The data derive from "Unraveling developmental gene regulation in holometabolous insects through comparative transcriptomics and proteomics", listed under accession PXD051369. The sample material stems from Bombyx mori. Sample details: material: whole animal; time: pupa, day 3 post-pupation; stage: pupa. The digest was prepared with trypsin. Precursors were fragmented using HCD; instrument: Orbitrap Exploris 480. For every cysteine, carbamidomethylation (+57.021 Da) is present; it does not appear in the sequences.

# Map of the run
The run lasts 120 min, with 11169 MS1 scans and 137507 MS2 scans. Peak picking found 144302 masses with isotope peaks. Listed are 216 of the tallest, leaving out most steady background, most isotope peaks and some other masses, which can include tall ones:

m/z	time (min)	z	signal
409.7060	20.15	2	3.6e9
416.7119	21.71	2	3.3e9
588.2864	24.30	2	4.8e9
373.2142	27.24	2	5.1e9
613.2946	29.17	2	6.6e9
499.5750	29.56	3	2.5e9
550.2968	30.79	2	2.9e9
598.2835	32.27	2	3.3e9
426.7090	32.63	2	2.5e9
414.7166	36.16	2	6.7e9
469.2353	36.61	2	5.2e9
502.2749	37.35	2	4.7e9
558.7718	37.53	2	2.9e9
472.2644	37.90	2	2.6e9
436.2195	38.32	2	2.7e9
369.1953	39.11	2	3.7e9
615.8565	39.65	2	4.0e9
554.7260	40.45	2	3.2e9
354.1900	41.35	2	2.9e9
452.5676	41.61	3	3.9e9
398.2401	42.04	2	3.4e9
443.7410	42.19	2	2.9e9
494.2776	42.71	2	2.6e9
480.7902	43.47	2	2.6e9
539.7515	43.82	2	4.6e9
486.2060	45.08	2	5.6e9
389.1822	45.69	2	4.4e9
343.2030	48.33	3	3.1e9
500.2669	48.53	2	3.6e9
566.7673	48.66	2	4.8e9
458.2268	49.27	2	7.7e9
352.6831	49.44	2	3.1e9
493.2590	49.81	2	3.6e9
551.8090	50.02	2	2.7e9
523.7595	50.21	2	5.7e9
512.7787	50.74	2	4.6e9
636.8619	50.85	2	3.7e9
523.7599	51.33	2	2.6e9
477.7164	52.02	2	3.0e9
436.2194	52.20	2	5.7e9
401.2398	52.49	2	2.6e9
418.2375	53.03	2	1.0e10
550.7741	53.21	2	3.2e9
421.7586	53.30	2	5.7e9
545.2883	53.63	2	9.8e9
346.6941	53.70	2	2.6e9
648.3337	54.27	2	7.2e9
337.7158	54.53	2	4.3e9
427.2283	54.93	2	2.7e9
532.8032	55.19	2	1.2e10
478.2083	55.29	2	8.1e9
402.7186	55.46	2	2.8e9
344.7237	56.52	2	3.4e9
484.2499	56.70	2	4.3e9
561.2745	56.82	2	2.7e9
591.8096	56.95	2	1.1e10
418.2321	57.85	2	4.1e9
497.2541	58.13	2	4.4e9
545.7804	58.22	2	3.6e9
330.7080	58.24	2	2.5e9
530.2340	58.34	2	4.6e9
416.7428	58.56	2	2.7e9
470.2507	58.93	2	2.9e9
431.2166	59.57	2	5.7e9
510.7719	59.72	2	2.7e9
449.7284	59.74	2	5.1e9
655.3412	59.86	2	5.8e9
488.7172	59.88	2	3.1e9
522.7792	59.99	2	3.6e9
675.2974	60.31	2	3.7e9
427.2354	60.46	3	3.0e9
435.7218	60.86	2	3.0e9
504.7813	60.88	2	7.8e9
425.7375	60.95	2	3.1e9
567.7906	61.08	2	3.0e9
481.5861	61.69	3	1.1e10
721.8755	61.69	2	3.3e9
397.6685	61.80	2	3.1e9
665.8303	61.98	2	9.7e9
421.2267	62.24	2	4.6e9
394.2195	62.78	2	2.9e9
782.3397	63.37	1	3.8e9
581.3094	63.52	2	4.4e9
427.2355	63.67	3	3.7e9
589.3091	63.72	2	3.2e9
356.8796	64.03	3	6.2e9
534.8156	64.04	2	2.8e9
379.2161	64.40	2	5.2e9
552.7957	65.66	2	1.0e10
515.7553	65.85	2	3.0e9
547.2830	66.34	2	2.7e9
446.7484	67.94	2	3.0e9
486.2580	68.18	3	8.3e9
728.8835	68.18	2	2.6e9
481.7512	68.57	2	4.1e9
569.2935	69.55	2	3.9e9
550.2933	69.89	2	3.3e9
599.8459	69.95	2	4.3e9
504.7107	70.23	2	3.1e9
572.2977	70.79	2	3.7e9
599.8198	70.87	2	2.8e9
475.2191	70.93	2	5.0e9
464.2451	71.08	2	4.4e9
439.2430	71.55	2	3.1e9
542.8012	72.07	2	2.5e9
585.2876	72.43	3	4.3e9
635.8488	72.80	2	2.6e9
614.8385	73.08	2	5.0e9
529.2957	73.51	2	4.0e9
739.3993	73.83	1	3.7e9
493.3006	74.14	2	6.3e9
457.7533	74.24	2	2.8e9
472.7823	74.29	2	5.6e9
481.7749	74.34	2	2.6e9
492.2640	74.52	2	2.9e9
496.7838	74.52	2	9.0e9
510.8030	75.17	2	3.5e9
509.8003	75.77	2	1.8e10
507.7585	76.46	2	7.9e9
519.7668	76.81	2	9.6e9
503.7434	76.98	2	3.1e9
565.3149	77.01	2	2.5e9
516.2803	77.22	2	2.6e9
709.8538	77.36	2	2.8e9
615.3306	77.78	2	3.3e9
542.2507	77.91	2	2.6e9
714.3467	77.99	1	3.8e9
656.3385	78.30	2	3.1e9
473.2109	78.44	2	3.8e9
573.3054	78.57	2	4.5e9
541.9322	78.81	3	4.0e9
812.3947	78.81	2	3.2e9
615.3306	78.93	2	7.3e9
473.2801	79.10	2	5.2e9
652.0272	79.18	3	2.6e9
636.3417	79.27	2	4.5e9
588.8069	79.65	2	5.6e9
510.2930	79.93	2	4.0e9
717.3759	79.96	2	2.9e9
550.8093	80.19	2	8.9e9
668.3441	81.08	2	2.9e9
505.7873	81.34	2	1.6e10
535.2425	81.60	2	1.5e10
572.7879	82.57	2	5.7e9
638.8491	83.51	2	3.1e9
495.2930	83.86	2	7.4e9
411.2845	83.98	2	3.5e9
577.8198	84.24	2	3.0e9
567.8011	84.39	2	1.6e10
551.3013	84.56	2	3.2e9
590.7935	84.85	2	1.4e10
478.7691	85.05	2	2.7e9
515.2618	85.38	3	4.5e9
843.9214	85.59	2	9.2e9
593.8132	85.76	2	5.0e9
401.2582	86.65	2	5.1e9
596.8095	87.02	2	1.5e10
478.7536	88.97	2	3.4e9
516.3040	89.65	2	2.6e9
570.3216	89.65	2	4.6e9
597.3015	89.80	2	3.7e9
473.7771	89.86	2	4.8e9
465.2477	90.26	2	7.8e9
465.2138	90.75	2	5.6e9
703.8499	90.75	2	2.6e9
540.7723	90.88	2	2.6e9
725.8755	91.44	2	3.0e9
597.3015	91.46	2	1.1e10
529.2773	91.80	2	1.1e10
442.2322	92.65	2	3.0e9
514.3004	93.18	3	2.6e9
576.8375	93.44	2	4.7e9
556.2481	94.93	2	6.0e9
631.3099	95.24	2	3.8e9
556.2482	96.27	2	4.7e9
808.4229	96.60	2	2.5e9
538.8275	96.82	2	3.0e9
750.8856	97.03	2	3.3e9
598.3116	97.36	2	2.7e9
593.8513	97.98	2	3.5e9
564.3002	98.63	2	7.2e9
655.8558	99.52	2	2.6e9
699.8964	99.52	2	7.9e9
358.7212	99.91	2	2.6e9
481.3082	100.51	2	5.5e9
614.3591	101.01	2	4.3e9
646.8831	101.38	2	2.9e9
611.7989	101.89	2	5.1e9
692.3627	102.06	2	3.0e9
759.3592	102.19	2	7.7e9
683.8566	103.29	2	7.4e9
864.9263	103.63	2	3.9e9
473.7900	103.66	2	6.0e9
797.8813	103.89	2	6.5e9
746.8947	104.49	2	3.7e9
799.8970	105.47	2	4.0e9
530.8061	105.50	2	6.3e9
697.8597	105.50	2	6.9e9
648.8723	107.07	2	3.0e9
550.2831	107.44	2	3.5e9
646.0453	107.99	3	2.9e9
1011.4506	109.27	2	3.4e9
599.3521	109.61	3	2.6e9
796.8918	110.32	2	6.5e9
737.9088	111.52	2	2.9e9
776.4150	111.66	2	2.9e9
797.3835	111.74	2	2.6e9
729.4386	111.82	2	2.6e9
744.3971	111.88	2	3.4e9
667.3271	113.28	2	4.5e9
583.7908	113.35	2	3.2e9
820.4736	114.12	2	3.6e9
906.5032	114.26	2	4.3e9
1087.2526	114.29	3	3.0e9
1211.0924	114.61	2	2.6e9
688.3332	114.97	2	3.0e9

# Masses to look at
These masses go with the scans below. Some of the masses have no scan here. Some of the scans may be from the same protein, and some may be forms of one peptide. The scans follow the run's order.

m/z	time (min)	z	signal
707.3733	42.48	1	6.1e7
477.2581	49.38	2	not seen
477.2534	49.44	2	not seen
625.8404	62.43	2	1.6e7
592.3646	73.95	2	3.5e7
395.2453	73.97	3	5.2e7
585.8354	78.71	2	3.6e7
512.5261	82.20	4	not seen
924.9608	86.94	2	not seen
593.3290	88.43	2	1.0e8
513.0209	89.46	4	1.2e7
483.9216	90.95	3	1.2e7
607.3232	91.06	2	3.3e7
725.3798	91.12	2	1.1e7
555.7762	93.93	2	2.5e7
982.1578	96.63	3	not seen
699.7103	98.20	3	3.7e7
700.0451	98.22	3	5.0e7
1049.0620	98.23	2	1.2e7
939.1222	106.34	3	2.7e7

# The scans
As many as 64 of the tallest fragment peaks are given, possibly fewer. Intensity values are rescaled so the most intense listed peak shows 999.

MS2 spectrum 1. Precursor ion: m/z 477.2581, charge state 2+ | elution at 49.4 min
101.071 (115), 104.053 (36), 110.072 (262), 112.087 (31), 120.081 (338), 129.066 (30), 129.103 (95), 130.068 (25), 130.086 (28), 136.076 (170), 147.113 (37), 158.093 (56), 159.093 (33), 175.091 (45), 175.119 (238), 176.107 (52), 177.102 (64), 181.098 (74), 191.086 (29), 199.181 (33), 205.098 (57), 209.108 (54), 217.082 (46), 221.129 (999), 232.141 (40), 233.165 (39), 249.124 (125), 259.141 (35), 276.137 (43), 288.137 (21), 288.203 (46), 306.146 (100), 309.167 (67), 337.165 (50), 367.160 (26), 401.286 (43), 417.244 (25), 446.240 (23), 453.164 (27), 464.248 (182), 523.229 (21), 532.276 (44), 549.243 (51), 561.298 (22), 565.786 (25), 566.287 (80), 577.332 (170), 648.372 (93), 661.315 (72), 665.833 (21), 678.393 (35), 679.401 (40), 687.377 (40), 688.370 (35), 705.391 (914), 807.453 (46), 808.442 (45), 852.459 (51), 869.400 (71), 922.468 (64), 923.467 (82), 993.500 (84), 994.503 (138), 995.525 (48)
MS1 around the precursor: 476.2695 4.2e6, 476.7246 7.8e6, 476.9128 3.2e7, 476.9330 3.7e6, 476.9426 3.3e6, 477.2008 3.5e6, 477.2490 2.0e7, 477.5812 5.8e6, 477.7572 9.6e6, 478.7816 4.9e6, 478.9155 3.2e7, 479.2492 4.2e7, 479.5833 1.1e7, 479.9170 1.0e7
Ion assignments: y1 +R (175.12), y4 +STT (464.25), y5 +L (577.33), y6 +A (648.37), y7 +G (705.39), y8 +F (852.46), b2 +TF (249.12), b3 +G (306.15), y1-NH3 (158.09), y2-NH3 (259.14), y4-H2O (446.24), y7-H2O (687.38), y7-NH3 (688.37), b3-H2O (288.14), a2 (221.13), int(GA-CO) (101.07), int(GA) (129.07), int(FG-CO) (177.10), int(FG) (205.10), int(FGA) (276.14), Imm-R-NH3 (112.09), Imm-F (120.08)
First choice: TFGALSTTR
ID confidence: very strong
Could also be: none
From: (S)-3-amino-2-methylpropionate transaminase (A0A8R2ASE3)
Another precursor seems to contribute: VGAAHADEGGYILR (3+, m/z 476.91): y2 (288.20), y3 (401.29), y6 (678.39), y8 (922.47), y9 (993.50)

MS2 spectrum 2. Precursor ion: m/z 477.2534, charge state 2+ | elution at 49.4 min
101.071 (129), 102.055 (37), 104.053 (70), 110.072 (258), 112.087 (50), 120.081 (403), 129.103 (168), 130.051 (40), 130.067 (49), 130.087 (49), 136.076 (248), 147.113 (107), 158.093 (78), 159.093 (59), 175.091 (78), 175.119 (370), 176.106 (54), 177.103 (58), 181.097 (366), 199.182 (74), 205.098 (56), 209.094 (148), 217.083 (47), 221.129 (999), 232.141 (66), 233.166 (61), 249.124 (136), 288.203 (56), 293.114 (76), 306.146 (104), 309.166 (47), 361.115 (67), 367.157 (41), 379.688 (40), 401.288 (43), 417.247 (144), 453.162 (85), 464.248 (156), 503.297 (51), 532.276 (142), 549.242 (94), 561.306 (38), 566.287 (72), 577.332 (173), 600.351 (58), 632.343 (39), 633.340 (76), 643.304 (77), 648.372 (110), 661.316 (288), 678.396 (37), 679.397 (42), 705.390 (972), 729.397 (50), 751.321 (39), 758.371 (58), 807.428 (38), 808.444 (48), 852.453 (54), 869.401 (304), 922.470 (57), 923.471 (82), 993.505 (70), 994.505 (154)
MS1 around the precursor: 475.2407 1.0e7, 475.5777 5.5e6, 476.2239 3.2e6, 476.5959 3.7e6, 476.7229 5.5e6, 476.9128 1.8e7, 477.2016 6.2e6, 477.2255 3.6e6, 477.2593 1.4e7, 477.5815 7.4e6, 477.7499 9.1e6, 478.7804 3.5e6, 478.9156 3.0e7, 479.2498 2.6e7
The same precursor as scan 1 and at about the same time. Recurring here: that scan's b2, b3, y1, y4, y5, y6, y7 and y8.
Ion assignments: y1 +R (175.12), y4 +STT (464.25), y5 +L (577.33), y6 +A (648.37), y7 +G (705.39), y8 +F (852.45), b2 +TF (249.12), b3 +G (306.15), y1-NH3 (158.09), a2 (221.13), int(FG-CO) (177.10), int(FG) (205.10), Imm-R-NH3 (112.09), Imm-F (120.08)
First choice: TFGALSTTR
ID confidence: strong
Could also be: none
From: (S)-3-amino-2-methylpropionate transaminase (A0A8R2ASE3)
Another precursor seems to contribute: VGAAHADEGGYILR (3+, m/z 476.91): y2 (288.20), y3 (401.29), y6 (678.40), y8 (922.47), y9 (993.51)

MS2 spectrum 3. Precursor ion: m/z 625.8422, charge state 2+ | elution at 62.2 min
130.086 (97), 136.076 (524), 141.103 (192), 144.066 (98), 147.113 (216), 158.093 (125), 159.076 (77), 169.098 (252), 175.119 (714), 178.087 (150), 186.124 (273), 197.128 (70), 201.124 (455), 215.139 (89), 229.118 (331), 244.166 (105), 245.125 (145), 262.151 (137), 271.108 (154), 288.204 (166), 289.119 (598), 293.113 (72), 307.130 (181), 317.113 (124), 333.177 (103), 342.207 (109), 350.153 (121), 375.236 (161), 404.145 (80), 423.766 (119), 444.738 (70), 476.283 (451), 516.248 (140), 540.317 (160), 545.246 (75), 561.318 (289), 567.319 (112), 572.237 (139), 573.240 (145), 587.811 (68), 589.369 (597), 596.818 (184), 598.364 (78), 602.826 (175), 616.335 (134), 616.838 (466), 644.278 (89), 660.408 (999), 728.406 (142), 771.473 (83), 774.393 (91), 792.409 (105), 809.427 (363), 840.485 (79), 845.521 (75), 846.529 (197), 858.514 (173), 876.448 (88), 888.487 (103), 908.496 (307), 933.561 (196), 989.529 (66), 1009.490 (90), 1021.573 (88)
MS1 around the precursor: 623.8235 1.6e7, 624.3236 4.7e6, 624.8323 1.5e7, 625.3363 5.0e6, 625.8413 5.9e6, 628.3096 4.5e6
Ion assignments: no assignments
First choice: no peptide assigned

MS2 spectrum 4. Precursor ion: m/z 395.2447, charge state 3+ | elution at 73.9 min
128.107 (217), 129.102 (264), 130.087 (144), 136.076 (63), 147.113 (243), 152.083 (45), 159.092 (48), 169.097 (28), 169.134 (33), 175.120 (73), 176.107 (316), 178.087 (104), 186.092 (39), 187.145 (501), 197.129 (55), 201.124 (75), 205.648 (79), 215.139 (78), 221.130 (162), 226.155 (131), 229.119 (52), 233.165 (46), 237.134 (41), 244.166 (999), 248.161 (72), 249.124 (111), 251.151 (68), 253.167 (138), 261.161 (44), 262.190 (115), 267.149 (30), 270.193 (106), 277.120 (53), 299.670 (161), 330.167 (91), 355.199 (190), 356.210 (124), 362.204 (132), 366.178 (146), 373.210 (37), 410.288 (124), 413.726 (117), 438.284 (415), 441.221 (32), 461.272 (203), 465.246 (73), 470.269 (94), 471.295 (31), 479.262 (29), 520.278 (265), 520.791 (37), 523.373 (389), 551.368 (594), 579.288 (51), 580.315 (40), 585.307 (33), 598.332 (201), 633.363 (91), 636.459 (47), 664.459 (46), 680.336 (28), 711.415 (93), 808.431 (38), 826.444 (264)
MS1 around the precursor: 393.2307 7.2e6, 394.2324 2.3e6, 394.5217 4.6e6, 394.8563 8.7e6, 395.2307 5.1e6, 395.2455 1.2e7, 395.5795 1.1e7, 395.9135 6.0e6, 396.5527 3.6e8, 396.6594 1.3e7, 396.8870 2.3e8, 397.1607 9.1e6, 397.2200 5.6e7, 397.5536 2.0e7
Ion assignments: y1 +K (147.11), y2 +P (244.17), y3 +E (373.21), y4 +F (520.28), y5 +I (633.36), b2 +LR (270.19), b4 +PA (438.28), b5 +L (551.37), b6 +I (664.46), y1-H2O (129.10), y1-NH3 (130.09), y2-H2O (226.16), y3-H2O (355.20), b2-NH3 (253.17), b3-H2O++ (175.12), a4 (410.29), a5 (523.37), a6 (636.46)
First choice: LRPALIFEPK
ID confidence: very strong
Could also be: none
From: (S)-3-amino-2-methylpropionate transaminase (A0A8R2ASE3)

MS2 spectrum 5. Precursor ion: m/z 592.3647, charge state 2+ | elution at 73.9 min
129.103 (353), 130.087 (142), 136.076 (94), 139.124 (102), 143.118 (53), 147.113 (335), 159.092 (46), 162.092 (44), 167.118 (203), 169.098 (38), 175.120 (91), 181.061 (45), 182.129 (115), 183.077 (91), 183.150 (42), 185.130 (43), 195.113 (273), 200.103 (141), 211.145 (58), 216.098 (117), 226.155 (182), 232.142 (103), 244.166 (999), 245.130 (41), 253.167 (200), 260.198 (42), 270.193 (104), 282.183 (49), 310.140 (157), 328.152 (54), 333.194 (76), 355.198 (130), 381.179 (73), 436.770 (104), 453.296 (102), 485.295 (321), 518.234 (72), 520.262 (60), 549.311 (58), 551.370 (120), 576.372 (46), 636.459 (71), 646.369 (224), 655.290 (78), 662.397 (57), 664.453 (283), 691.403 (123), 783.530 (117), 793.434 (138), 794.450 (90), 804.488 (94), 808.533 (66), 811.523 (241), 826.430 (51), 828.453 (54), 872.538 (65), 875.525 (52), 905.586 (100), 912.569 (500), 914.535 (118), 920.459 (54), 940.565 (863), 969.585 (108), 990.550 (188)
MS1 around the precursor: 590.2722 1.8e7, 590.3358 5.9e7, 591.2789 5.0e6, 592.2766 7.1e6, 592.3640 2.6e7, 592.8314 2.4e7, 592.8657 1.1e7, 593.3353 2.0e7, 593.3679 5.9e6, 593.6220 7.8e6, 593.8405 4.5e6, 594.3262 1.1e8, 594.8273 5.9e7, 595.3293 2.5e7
Same neutral mass as scan 4, in a different charge state and at about the same time. Shared peaks include that scan's b2, b5, b6, y1 and y2.
Ion assignments: y1 +K (147.11), y2 +P (244.17), y8 (914.54), b2 +LR (270.19), b5 +PAL (551.37), b6 +I (664.45), b7 +F (811.52), b8 +E (940.57), y1-H2O (129.10), y1-NH3 (130.09), y2-H2O (226.16), y3-H2O (355.20), b2-NH3 (253.17), a6 (636.46), a7 (783.53), a8 (912.57), int(PAL) (282.18)
First choice: LRPALIFEPK
ID confidence: very strong
Could also be: none
From: (S)-3-amino-2-methylpropionate transaminase (A0A8R2ASE3)

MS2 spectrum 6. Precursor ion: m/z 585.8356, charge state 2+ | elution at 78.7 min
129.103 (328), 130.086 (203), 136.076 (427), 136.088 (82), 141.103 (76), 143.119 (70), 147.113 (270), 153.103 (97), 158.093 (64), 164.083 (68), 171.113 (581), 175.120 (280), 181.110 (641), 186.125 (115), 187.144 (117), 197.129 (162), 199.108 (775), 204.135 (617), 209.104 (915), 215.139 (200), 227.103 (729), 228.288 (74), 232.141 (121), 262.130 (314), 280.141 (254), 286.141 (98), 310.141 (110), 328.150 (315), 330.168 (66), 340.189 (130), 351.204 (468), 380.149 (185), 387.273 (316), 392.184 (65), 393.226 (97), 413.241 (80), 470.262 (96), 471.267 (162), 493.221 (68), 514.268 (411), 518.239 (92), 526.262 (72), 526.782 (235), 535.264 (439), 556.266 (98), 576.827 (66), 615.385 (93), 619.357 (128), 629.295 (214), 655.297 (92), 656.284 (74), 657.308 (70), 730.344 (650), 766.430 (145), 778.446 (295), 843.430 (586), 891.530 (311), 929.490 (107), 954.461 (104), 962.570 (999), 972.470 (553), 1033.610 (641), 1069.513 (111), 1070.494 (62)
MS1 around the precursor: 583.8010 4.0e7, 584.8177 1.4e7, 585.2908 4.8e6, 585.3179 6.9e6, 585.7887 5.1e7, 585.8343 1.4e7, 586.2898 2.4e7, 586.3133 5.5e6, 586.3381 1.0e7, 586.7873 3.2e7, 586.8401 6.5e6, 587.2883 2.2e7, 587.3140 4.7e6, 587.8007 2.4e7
Ion assignments: y1 +R (175.12), y3 +VL (387.27), y5 +LD (615.39), y6 +Y (778.45), y7 +I (891.53), y8 +A (962.57), y9 +A (1033.61), b2 +HA (209.10), b3 +A (280.14), b4 +I (393.23), y1-NH3 (158.09), b3-H2O (262.13), a2 (181.11), precursor-H2O++ (576.83), int(YLD) (392.18), Imm-Y (136.08)
First choice: HAAIYLDVLR
ID confidence: very strong
Could also be: none
From: (S)-3-amino-2-methylpropionate transaminase (A0A8R2ASE3)
Another precursor seems to contribute: TPEITDYFGK (2+, m/z 585.79): y1 (147.11), b2 (199.11), y2 (204.14), b3 (328.15), y3 (351.20), y4 (514.27), y5 (629.30), b6 (657.31), y6 (730.34), y7 (843.43), y8 (972.47)

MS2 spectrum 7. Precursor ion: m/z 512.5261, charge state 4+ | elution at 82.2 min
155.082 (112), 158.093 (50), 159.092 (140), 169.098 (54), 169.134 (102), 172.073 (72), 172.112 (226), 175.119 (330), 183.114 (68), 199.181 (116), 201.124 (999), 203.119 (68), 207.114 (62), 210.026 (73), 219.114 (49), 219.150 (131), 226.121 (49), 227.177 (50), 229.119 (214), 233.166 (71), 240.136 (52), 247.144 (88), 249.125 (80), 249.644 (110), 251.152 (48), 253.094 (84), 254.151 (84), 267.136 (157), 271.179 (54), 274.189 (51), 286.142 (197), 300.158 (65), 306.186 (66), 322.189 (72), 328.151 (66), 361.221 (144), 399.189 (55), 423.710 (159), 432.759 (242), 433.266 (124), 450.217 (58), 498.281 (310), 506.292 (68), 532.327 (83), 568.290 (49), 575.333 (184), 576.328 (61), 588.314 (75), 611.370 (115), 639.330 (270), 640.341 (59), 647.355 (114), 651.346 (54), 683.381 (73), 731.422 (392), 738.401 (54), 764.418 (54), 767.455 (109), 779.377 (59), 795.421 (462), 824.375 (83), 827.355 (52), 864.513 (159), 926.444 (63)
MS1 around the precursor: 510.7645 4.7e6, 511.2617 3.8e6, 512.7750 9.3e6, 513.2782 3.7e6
Ion assignments: y1 +R (175.12), y2 +V (274.19), y3 +S (361.22), y4 +H (498.28), y4++ (249.64), y5 +I (611.37), y5++ (306.19), y7 +GV (767.46), y8 +P (864.51), y8++ (432.76), y9++ +F (506.29), y15+++ (588.31), b2 +NG (172.07), b7 (779.38), y1-NH3 (158.09), int(PGV) (254.15)
First choice: NGLHDLEKEFPGVIHSVR
ID confidence: very strong
Could also be: none
From: (S)-3-amino-2-methylpropionate transaminase (A0A8R2ASE3)

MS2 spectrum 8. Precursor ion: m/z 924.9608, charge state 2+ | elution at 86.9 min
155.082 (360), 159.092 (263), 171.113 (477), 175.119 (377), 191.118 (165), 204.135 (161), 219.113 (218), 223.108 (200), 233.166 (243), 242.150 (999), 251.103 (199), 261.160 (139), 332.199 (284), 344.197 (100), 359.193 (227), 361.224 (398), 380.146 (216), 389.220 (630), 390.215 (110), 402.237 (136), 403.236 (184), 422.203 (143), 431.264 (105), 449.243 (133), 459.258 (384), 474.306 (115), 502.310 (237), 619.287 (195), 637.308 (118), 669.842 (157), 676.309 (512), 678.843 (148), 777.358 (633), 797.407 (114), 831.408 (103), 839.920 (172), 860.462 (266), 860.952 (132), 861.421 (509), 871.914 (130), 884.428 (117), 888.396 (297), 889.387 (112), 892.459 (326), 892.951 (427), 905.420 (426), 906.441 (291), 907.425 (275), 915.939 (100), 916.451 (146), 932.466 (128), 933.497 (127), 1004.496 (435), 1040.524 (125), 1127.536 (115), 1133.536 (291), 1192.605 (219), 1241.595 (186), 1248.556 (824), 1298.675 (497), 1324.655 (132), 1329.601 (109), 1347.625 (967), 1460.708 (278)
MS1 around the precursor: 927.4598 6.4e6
Ion assignments: y2 +GK (204.14), y4 +PT (402.24), y5 +G (459.26), y6 +C (619.29), y7 +G (676.31), y8 +T (777.36), y9 +Q (905.42), y10 +V (1004.50), y11 +E (1133.54), y12 +D (1248.56), y13 +V (1347.63), y14 +I (1460.71), y16++ +AF (839.92), b2 +AV (171.11), b3 +A (242.15), b4 +F (389.22), b5 +I (502.31), y9-NH3 (888.40), y13-H2O (1329.60), y16-NH3++ (831.41), a4 (361.22), a5 (474.31), precursor-NH3++ (916.45), int(GP) (155.08), int(AF-CO) (191.12), int(AF) (219.11), int(FI-CO) (233.17), int(FI) (261.16), int(AFI) (332.20), int(VAFI) (431.26)
First choice: AVAFIVDEVQTGCGPTGK
ID confidence: very strong
Could also be: none
From: (S)-3-amino-2-methylpropionate transaminase (A0A8R2ASE3)

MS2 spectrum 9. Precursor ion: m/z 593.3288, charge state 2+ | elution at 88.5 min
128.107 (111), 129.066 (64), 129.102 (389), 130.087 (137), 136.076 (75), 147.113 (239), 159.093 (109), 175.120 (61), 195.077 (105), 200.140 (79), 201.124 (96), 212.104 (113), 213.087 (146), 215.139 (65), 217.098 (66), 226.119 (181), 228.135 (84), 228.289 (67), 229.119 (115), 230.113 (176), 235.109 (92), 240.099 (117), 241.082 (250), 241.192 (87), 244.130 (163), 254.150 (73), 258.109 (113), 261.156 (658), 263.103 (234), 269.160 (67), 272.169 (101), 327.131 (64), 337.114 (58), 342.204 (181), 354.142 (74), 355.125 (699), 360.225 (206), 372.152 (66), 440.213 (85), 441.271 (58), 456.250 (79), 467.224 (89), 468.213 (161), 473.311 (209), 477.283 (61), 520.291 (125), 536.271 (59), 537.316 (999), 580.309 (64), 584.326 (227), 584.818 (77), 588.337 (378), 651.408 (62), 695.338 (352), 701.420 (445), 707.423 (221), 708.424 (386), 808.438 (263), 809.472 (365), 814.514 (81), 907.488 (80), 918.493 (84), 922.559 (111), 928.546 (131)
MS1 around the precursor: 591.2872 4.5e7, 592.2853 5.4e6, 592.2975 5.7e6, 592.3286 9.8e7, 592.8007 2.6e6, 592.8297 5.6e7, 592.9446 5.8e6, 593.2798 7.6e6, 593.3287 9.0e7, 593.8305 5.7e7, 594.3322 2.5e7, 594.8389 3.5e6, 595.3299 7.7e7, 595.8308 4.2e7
Ion assignments: y1 +K (147.11), y2 +N (261.16), y3 +V (360.23), y4 +L (473.31), y5 +D (588.34), y6 +L (701.42), y8 +NL (928.55), b2 +QE (258.11), b3 +N (372.15), y1-H2O (129.10), y1-NH3 (130.09), y2-NH3 (244.13), y9-H2O++ (520.29), b2-H2O (240.10), b2-NH3 (241.08), b3-H2O (354.14), b3-NH3 (355.13), b4-H2O (467.22), b4-NH3 (468.21), b5-H2O (580.31), b6-H2O (695.34), b8-H2O (907.49), a2 (230.11), precursor-H2O++ (584.33), precursor-NH3++ (584.82), int(NL-CO) (200.14), int(LD-CO) (201.12), int(NL) (228.14), int(LD) (229.12), int(LLD) (342.20), int(LDLV) (441.27)
First choice: QENLLDLVNK
ID confidence: very strong
Could also be: none
From: (S)-3-amino-2-methylpropionate transaminase (A0A8R2ASE3)

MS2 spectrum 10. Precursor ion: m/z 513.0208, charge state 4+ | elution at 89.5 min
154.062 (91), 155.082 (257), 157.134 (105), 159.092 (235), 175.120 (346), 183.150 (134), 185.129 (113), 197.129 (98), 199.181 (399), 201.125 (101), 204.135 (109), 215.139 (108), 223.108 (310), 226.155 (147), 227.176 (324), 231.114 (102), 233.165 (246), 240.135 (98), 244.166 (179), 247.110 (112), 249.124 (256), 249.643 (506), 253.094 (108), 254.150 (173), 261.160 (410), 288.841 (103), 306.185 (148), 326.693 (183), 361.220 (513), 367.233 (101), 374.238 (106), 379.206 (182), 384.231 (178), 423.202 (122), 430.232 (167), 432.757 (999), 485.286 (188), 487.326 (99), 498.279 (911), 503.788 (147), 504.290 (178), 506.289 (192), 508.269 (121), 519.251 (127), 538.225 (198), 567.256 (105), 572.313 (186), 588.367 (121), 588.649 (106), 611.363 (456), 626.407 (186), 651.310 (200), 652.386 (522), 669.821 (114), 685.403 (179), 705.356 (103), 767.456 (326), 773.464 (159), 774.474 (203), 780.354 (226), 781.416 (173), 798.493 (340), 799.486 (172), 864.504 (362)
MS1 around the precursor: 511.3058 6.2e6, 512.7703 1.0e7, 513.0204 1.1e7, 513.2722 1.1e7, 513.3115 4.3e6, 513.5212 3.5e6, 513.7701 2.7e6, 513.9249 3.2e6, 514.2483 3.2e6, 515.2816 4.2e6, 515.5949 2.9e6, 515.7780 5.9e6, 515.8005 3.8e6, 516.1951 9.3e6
Ion assignments: y1 +R (175.12), y3 +SV (361.22), y4 +H (498.28), y4++ (249.64), y5 +I (611.36), y5++ (306.19), y7 +GV (767.46), y7++ (384.23), y8 +P (864.50), y8++ (432.76), y8+++ (288.84), y9++ +F (506.29), y13+++ (504.29), b4 (423.20), b5 +D (538.23), b6 +L (651.31), b7 +E (780.35), b9++ +KE (519.25), b12++ +FPG (669.82), precursor-H2O++++ (508.27), int(PG) (155.08), int(HD) (253.09), int(PGV) (254.15), int(PGVI) (367.23)
First choice: N[Deamidated]GLHDLEKEFPGVIHSVR isolated at M+1
ID confidence: strong
Could also be: none
From: (S)-3-amino-2-methylpropionate transaminase (A0A8R2ASE3)

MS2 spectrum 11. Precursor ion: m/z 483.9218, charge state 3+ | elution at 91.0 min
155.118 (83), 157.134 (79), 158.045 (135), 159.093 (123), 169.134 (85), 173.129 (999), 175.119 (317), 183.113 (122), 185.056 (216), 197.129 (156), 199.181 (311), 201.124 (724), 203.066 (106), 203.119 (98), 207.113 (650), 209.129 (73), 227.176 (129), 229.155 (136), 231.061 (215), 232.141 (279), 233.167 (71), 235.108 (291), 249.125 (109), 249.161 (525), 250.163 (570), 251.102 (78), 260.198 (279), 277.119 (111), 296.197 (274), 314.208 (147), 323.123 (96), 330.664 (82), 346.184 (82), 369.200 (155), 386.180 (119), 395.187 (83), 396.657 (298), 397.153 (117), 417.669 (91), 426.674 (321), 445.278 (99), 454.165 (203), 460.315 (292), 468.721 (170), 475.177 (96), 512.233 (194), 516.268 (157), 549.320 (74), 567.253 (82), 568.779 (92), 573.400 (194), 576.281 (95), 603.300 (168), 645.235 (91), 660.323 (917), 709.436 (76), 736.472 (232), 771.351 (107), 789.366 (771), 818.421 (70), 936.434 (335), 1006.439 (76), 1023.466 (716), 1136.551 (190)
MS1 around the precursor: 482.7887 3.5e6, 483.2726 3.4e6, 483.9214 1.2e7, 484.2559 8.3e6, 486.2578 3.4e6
Ion assignments: y1 +R (175.12), y2 +G (232.14), y3 +H (369.20), y4 +F (516.27), y5 +S (603.30), y6 +G (660.32), y6++ (330.66), y7 +E (789.37), y7++ (395.19), y8 +F (936.43), y8++ (468.72), y9 +S (1023.47), y9++ (512.23), y10 +L (1136.55), y10++ (568.78), b2 +LS (201.12), b3 +I (314.21), y7-H2O (771.35), y7-H2O++ (386.18), y9-NH3 (1006.44), b2-H2O (183.11), b3-H2O (296.20), a2 (173.13), int(IL-CO) (199.18), int(SF-CO) (207.11), int(IL) (227.18), int(SF) (235.11), int(FE-CO) (249.13), int(FE) (277.12)
First choice: LSILSFEGSFHGR
ID confidence: very strong
Could also be: none
From: (S)-3-amino-2-methylpropionate transaminase (A0A8R2ASE3)

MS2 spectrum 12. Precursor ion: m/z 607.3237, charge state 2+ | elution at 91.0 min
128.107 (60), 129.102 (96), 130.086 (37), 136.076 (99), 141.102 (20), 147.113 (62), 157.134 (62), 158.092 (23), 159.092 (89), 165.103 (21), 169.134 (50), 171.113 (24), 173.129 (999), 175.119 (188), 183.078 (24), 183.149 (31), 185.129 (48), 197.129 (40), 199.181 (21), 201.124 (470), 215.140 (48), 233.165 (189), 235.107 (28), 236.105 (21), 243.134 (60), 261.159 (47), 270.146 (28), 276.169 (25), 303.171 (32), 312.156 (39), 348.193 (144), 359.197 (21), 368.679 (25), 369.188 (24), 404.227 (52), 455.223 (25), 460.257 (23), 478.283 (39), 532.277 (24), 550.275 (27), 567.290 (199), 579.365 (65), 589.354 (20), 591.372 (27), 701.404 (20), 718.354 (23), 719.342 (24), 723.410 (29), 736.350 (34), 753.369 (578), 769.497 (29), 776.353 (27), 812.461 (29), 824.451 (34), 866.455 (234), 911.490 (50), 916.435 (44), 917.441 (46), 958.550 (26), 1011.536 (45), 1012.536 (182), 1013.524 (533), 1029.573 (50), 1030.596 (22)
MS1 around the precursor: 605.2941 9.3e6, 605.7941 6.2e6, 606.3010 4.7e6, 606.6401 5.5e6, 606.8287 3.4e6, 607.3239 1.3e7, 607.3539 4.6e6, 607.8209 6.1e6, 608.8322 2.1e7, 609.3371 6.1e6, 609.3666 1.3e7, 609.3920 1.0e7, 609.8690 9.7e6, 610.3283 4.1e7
Ion assignments: y1 +R (175.12), y2 +T (276.17), y3 +Q (404.23), y4 +Y (567.29), y5 +W (753.37), y6 +I (866.46), y7 +F (1013.52), b2 +TV (201.12), b3 +F (348.19), y1-NH3 (158.09), y5-NH3 (736.35), y5-NH3++ (368.68), a2 (173.13), int(FI-CO) (233.17), int(FI) (261.16), Imm-Y (136.08), Imm-W (159.09)
First choice: TVFIWYQTR
ID confidence: very strong
Could also be: none
From: (S)-3-amino-2-methylpropionate transaminase (A0A8R2ASE3)

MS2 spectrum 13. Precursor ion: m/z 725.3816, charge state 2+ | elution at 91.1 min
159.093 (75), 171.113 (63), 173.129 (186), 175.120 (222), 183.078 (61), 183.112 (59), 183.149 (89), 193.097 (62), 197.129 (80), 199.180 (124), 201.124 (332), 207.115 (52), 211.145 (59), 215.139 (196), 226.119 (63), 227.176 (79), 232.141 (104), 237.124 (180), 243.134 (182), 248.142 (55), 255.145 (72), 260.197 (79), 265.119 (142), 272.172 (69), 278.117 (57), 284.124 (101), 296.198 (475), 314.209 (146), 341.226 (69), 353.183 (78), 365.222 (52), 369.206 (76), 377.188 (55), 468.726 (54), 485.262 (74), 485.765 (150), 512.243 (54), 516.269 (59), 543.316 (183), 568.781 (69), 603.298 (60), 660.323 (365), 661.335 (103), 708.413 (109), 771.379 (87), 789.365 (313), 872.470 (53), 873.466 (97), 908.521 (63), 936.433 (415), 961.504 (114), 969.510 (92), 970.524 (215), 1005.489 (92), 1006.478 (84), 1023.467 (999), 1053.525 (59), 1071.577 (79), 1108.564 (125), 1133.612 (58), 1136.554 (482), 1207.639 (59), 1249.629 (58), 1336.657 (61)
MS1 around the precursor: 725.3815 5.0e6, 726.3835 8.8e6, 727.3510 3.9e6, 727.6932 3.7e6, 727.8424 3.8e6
The same neutral mass as scan 11, at another charge and at about the same time. The peaks in common include that scan's y6, y7, y8, y8++, y9, y9++, y10 and y10++.
Ion assignments: y1 +R (175.12), y2 +G (232.14), y3 +H (369.21), y4 +F (516.27), y5 +S (603.30), y6 +G (660.32), y7 +E (789.37), y8 +F (936.43), y8++ (468.73), y9 +S (1023.47), y9++ (512.24), y10 +L (1136.55), y10++ (568.78), y11 +I (1249.63), y12 +S (1336.66), b2 +LS (201.12), b3 +I (314.21), b2-H2O (183.11), b3-H2O (296.20), a2 (173.13), int(IL-CO) (199.18), int(IL) (227.18)
First choice: LSILSFEGSFHGR
ID confidence: very strong
Could also be: none
From: (S)-3-amino-2-methylpropionate transaminase (A0A8R2ASE3)

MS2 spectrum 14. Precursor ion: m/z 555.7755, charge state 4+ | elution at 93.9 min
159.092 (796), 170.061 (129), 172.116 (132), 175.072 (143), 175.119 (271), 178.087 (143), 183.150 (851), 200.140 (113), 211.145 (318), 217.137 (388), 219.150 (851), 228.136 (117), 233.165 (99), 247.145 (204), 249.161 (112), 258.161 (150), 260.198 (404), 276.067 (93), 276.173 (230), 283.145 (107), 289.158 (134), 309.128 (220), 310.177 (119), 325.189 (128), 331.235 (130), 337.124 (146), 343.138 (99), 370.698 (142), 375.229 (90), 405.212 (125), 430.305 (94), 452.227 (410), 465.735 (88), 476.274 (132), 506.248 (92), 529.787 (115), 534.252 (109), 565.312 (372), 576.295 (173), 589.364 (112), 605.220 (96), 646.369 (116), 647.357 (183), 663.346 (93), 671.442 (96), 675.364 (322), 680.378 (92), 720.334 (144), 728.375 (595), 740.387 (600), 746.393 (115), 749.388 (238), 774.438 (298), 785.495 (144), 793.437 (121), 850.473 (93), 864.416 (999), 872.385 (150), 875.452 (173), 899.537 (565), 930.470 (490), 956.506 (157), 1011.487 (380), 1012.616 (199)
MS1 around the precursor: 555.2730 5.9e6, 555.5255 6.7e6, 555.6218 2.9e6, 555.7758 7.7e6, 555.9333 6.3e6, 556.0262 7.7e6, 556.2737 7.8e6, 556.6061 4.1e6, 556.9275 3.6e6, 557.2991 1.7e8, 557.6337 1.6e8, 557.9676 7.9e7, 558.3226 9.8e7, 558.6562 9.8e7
Ion assignments: y1 +R (175.12), y3 +YN (452.23), y4 +I (565.31), y5 +Y (728.38)
First choice: TNAVLNSYLNICEYIYNR
ID confidence: moderate
Could also be: none

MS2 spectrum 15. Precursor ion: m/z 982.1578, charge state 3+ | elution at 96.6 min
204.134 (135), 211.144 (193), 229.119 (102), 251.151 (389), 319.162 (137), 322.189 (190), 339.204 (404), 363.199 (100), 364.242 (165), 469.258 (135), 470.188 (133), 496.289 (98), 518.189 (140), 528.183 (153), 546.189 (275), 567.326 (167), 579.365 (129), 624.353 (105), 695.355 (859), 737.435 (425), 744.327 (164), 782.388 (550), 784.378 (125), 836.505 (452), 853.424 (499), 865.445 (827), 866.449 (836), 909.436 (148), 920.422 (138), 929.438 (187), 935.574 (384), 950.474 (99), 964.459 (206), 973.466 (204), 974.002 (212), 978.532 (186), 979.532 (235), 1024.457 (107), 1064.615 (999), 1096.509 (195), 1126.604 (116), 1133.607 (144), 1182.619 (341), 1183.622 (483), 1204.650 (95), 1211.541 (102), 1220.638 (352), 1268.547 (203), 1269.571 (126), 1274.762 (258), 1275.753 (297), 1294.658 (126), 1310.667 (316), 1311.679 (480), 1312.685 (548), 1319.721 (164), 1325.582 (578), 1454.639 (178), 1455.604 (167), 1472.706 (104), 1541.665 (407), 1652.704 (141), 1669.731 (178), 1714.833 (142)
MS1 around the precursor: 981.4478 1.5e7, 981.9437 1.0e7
Ion assignments: y2 +FR (322.19), y3 +F (469.26), y5 +PE (695.36), y6 +S (782.39), y7 +A (853.42), y9 +NE (1096.51), y10 +D (1211.54), y11 +G (1268.55), y12 +G (1325.58), y13 +E (1454.64), y14 +S (1541.67), y15 +Q (1669.73), b5 (496.29), b6 +A (567.33), b7 +G (624.35), b8 +I (737.44), b9 +V (836.51), b10 +V (935.57), b11 +E (1064.62), b13 +PI (1274.76), y8-H2O (964.46), y15-NH3 (1652.70), int(PI) (211.14), int(VE) (229.12), int(PIQ) (339.20)
First choice: KGNPVAGIVVEPIQSEGGDNEASPEFFR isolated at M+1
ID confidence: very strong
Could also be: none
From: (S)-3-amino-2-methylpropionate transaminase (A0A8R2ASE3)

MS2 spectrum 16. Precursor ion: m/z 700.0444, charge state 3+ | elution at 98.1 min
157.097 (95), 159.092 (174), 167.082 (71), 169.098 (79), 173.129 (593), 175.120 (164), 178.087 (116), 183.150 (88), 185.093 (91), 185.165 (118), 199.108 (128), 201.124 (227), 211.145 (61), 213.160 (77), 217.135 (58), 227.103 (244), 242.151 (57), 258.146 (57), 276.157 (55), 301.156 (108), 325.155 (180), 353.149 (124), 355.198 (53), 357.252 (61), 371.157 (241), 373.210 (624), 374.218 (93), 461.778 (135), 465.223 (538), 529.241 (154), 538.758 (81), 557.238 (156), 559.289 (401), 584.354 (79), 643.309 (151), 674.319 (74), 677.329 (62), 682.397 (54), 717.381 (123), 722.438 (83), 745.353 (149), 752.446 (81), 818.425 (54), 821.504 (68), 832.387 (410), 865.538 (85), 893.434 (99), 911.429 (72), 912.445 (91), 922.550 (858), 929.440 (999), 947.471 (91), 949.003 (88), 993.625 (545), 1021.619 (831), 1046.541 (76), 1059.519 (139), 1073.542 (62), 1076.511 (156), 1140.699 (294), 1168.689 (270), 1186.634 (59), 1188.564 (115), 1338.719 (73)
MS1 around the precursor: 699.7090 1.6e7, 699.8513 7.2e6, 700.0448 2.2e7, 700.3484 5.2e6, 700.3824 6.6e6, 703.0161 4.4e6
Ion assignments: y2 +EK (276.16), y3 +P (373.21), y4 +W (559.29), y5 +D (674.32), y6 +A (745.35), y7 +S (832.39), y8 +P (929.44), y8++ (465.22), y9 +F (1076.51), y9++ (538.76), y17++ (949.00), b2 +SL (201.12), b5 +INR (584.35), b7 +PA (752.45), b9 +LG (922.55), b9++ (461.78), b10 +V (1021.62), b11 +F (1168.69), y2-H2O (258.15), y3-H2O (355.20), y8-H2O (911.43), a2 (173.13), a10 (993.63), a11 (1140.70), int(GV) (157.10), int(PS-H2O) (167.08), int(PA) (169.10), int(PS) (185.09), int(PE-CO) (199.11), int(PE) (227.10), int(ALG) (242.15), int(PSAD) (371.16), int(PSADW) (557.24), Imm-W (159.09)
First choice: SLINRPALGVFPSADWPEK isolated at M+1
ID confidence: very strong
Could also be: none
From: (S)-3-amino-2-methylpropionate transaminase (A0A8R2ASE3)

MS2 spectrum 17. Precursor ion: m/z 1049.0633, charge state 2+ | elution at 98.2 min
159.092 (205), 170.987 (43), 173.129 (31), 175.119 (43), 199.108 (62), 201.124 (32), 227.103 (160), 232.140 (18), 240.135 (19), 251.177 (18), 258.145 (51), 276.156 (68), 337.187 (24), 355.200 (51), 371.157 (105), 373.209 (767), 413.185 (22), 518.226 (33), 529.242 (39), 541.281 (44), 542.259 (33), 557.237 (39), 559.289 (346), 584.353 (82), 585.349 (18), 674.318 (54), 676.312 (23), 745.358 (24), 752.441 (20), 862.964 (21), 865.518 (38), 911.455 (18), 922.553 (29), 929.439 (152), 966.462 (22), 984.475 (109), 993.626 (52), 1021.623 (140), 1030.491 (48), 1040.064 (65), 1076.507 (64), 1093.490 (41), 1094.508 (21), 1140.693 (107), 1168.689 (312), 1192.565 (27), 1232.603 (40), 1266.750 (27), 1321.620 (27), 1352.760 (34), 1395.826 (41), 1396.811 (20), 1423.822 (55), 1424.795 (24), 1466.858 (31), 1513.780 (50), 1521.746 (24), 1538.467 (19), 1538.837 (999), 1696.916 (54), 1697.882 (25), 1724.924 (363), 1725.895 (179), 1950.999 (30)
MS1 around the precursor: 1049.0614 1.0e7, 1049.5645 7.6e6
Ion assignments: y2 +EK (276.16), y3 +P (373.21), y4 +W (559.29), y5 +D (674.32), y6 +A (745.36), y8 +PS (929.44), y9 +F (1076.51), y11 +GV (1232.60), y14 +PAL (1513.78), b2 +SL (201.12), b5 +INR (584.35), b7 +PA (752.44), b8 +L (865.52), b9 +G (922.55), b10 +V (1021.62), b11 +F (1168.69), b13 +PS (1352.76), b14 +A (1423.82), b15 +D (1538.84), b16 +W (1724.92), b16++ (862.96), b18 +PE (1951.00), y2-H2O (258.15), y3-H2O (355.20), y4-H2O (541.28), y4-NH3 (542.26), a2 (173.13), a10 (993.63), a11 (1140.69), a16 (1696.92), precursor-H2O++ (1040.06), int(PE-CO) (199.11), int(PE) (227.10), int(PSAD) (371.16), int(WPE) (413.19), int(PSADW) (557.24), Imm-W (159.09)
First choice: SLINRPALGVFPSADWPEK
ID confidence: very strong
Could also be: none
From: (S)-3-amino-2-methylpropionate transaminase (A0A8R2ASE3)

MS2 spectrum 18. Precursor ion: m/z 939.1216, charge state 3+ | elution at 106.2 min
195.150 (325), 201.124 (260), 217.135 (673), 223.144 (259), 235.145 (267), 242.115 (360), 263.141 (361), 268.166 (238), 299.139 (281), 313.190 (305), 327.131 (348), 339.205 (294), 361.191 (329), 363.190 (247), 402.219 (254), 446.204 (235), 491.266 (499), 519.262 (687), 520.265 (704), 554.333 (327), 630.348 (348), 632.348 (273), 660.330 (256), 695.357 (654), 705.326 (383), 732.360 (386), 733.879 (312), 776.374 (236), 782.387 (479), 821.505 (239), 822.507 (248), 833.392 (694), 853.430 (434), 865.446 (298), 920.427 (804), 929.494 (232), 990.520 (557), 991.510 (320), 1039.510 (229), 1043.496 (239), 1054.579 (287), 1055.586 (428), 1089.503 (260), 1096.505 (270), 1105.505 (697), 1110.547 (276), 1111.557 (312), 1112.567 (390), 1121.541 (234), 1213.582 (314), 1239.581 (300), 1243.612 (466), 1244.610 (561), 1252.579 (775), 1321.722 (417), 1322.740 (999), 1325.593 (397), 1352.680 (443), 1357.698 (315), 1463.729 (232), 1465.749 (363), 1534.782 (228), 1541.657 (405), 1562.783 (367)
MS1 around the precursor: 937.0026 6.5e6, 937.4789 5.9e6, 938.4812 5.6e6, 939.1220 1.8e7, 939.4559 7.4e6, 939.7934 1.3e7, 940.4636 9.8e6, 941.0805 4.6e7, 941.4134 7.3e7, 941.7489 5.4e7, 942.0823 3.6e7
Ion assignments: y5 (695.36), y6 +S (782.39), y7 +A (853.43), y9 +NE (1096.51), y12 +GGD (1325.59), y14 +SE (1541.66)
First choice: GNPVAGIVVEPIQSEGGDNEASPEFFR
ID confidence: weak
Could also be: none
From: (S)-3-amino-2-methylpropionate transaminase (A0A8R2ASE3), if the peptide is right

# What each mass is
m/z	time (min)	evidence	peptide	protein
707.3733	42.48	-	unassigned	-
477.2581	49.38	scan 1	TFGALSTTR	(S)-3-amino-2-methylpropionate transaminase (A0A8R2ASE3)
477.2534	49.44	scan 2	TFGALSTTR	(S)-3-amino-2-methylpropionate transaminase (A0A8R2ASE3)
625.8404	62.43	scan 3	unassigned	-
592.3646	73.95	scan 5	LRPALIFEPK	(S)-3-amino-2-methylpropionate transaminase (A0A8R2ASE3)
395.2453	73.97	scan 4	LRPALIFEPK	(S)-3-amino-2-methylpropionate transaminase (A0A8R2ASE3)
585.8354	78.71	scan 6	HAAIYLDVLR	(S)-3-amino-2-methylpropionate transaminase (A0A8R2ASE3)
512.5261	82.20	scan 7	NGLHDLEKEFPGVIHSVR	(S)-3-amino-2-methylpropionate transaminase (A0A8R2ASE3)
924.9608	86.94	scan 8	AVAFIVDEVQTGCGPTGK	(S)-3-amino-2-methylpropionate transaminase (A0A8R2ASE3)
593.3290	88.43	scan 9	QENLLDLVNK	(S)-3-amino-2-methylpropionate transaminase (A0A8R2ASE3)
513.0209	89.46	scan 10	N[Deamidated]GLHDLEKEFPGVIHSVR isolated at M+1	(S)-3-amino-2-methylpropionate transaminase (A0A8R2ASE3)
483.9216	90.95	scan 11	LSILSFEGSFHGR	(S)-3-amino-2-methylpropionate transaminase (A0A8R2ASE3)
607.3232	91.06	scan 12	TVFIWYQTR	(S)-3-amino-2-methylpropionate transaminase (A0A8R2ASE3)
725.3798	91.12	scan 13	LSILSFEGSFHGR	(S)-3-amino-2-methylpropionate transaminase (A0A8R2ASE3)
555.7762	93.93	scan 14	TNAVLNSYLNICEYIYNR (uncertain)	-
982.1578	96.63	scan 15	KGNPVAGIVVEPIQSEGGDNEASPEFFR isolated at M+1	(S)-3-amino-2-methylpropionate transaminase (A0A8R2ASE3)
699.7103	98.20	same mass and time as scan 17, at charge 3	SLINRPALGVFPSADWPEK	(S)-3-amino-2-methylpropionate transaminase (A0A8R2ASE3)
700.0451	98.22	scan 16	SLINRPALGVFPSADWPEK isolated at M+1	(S)-3-amino-2-methylpropionate transaminase (A0A8R2ASE3)
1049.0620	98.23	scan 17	SLINRPALGVFPSADWPEK	(S)-3-amino-2-methylpropionate transaminase (A0A8R2ASE3)
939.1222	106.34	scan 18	GNPVAGIVVEPIQSEGGDNEASPEFFR (uncertain)	(S)-3-amino-2-methylpropionate transaminase (A0A8R2ASE3), if the peptide is right

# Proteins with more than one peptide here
- Scans 1, 2, 4, 5, 6, 7, 8, 9, 10, 11, 12, 13, 15, 16 and 17: 10 peptides of (S)-3-amino-2-methylpropionate transaminase (A0A8R2ASE3). These scans cover residues 108-126, 158-166, 193-214, 268-295, 305-322, 386-395, 402-419 and 459-478 of its 484 residues. Scan 18 may belong here too.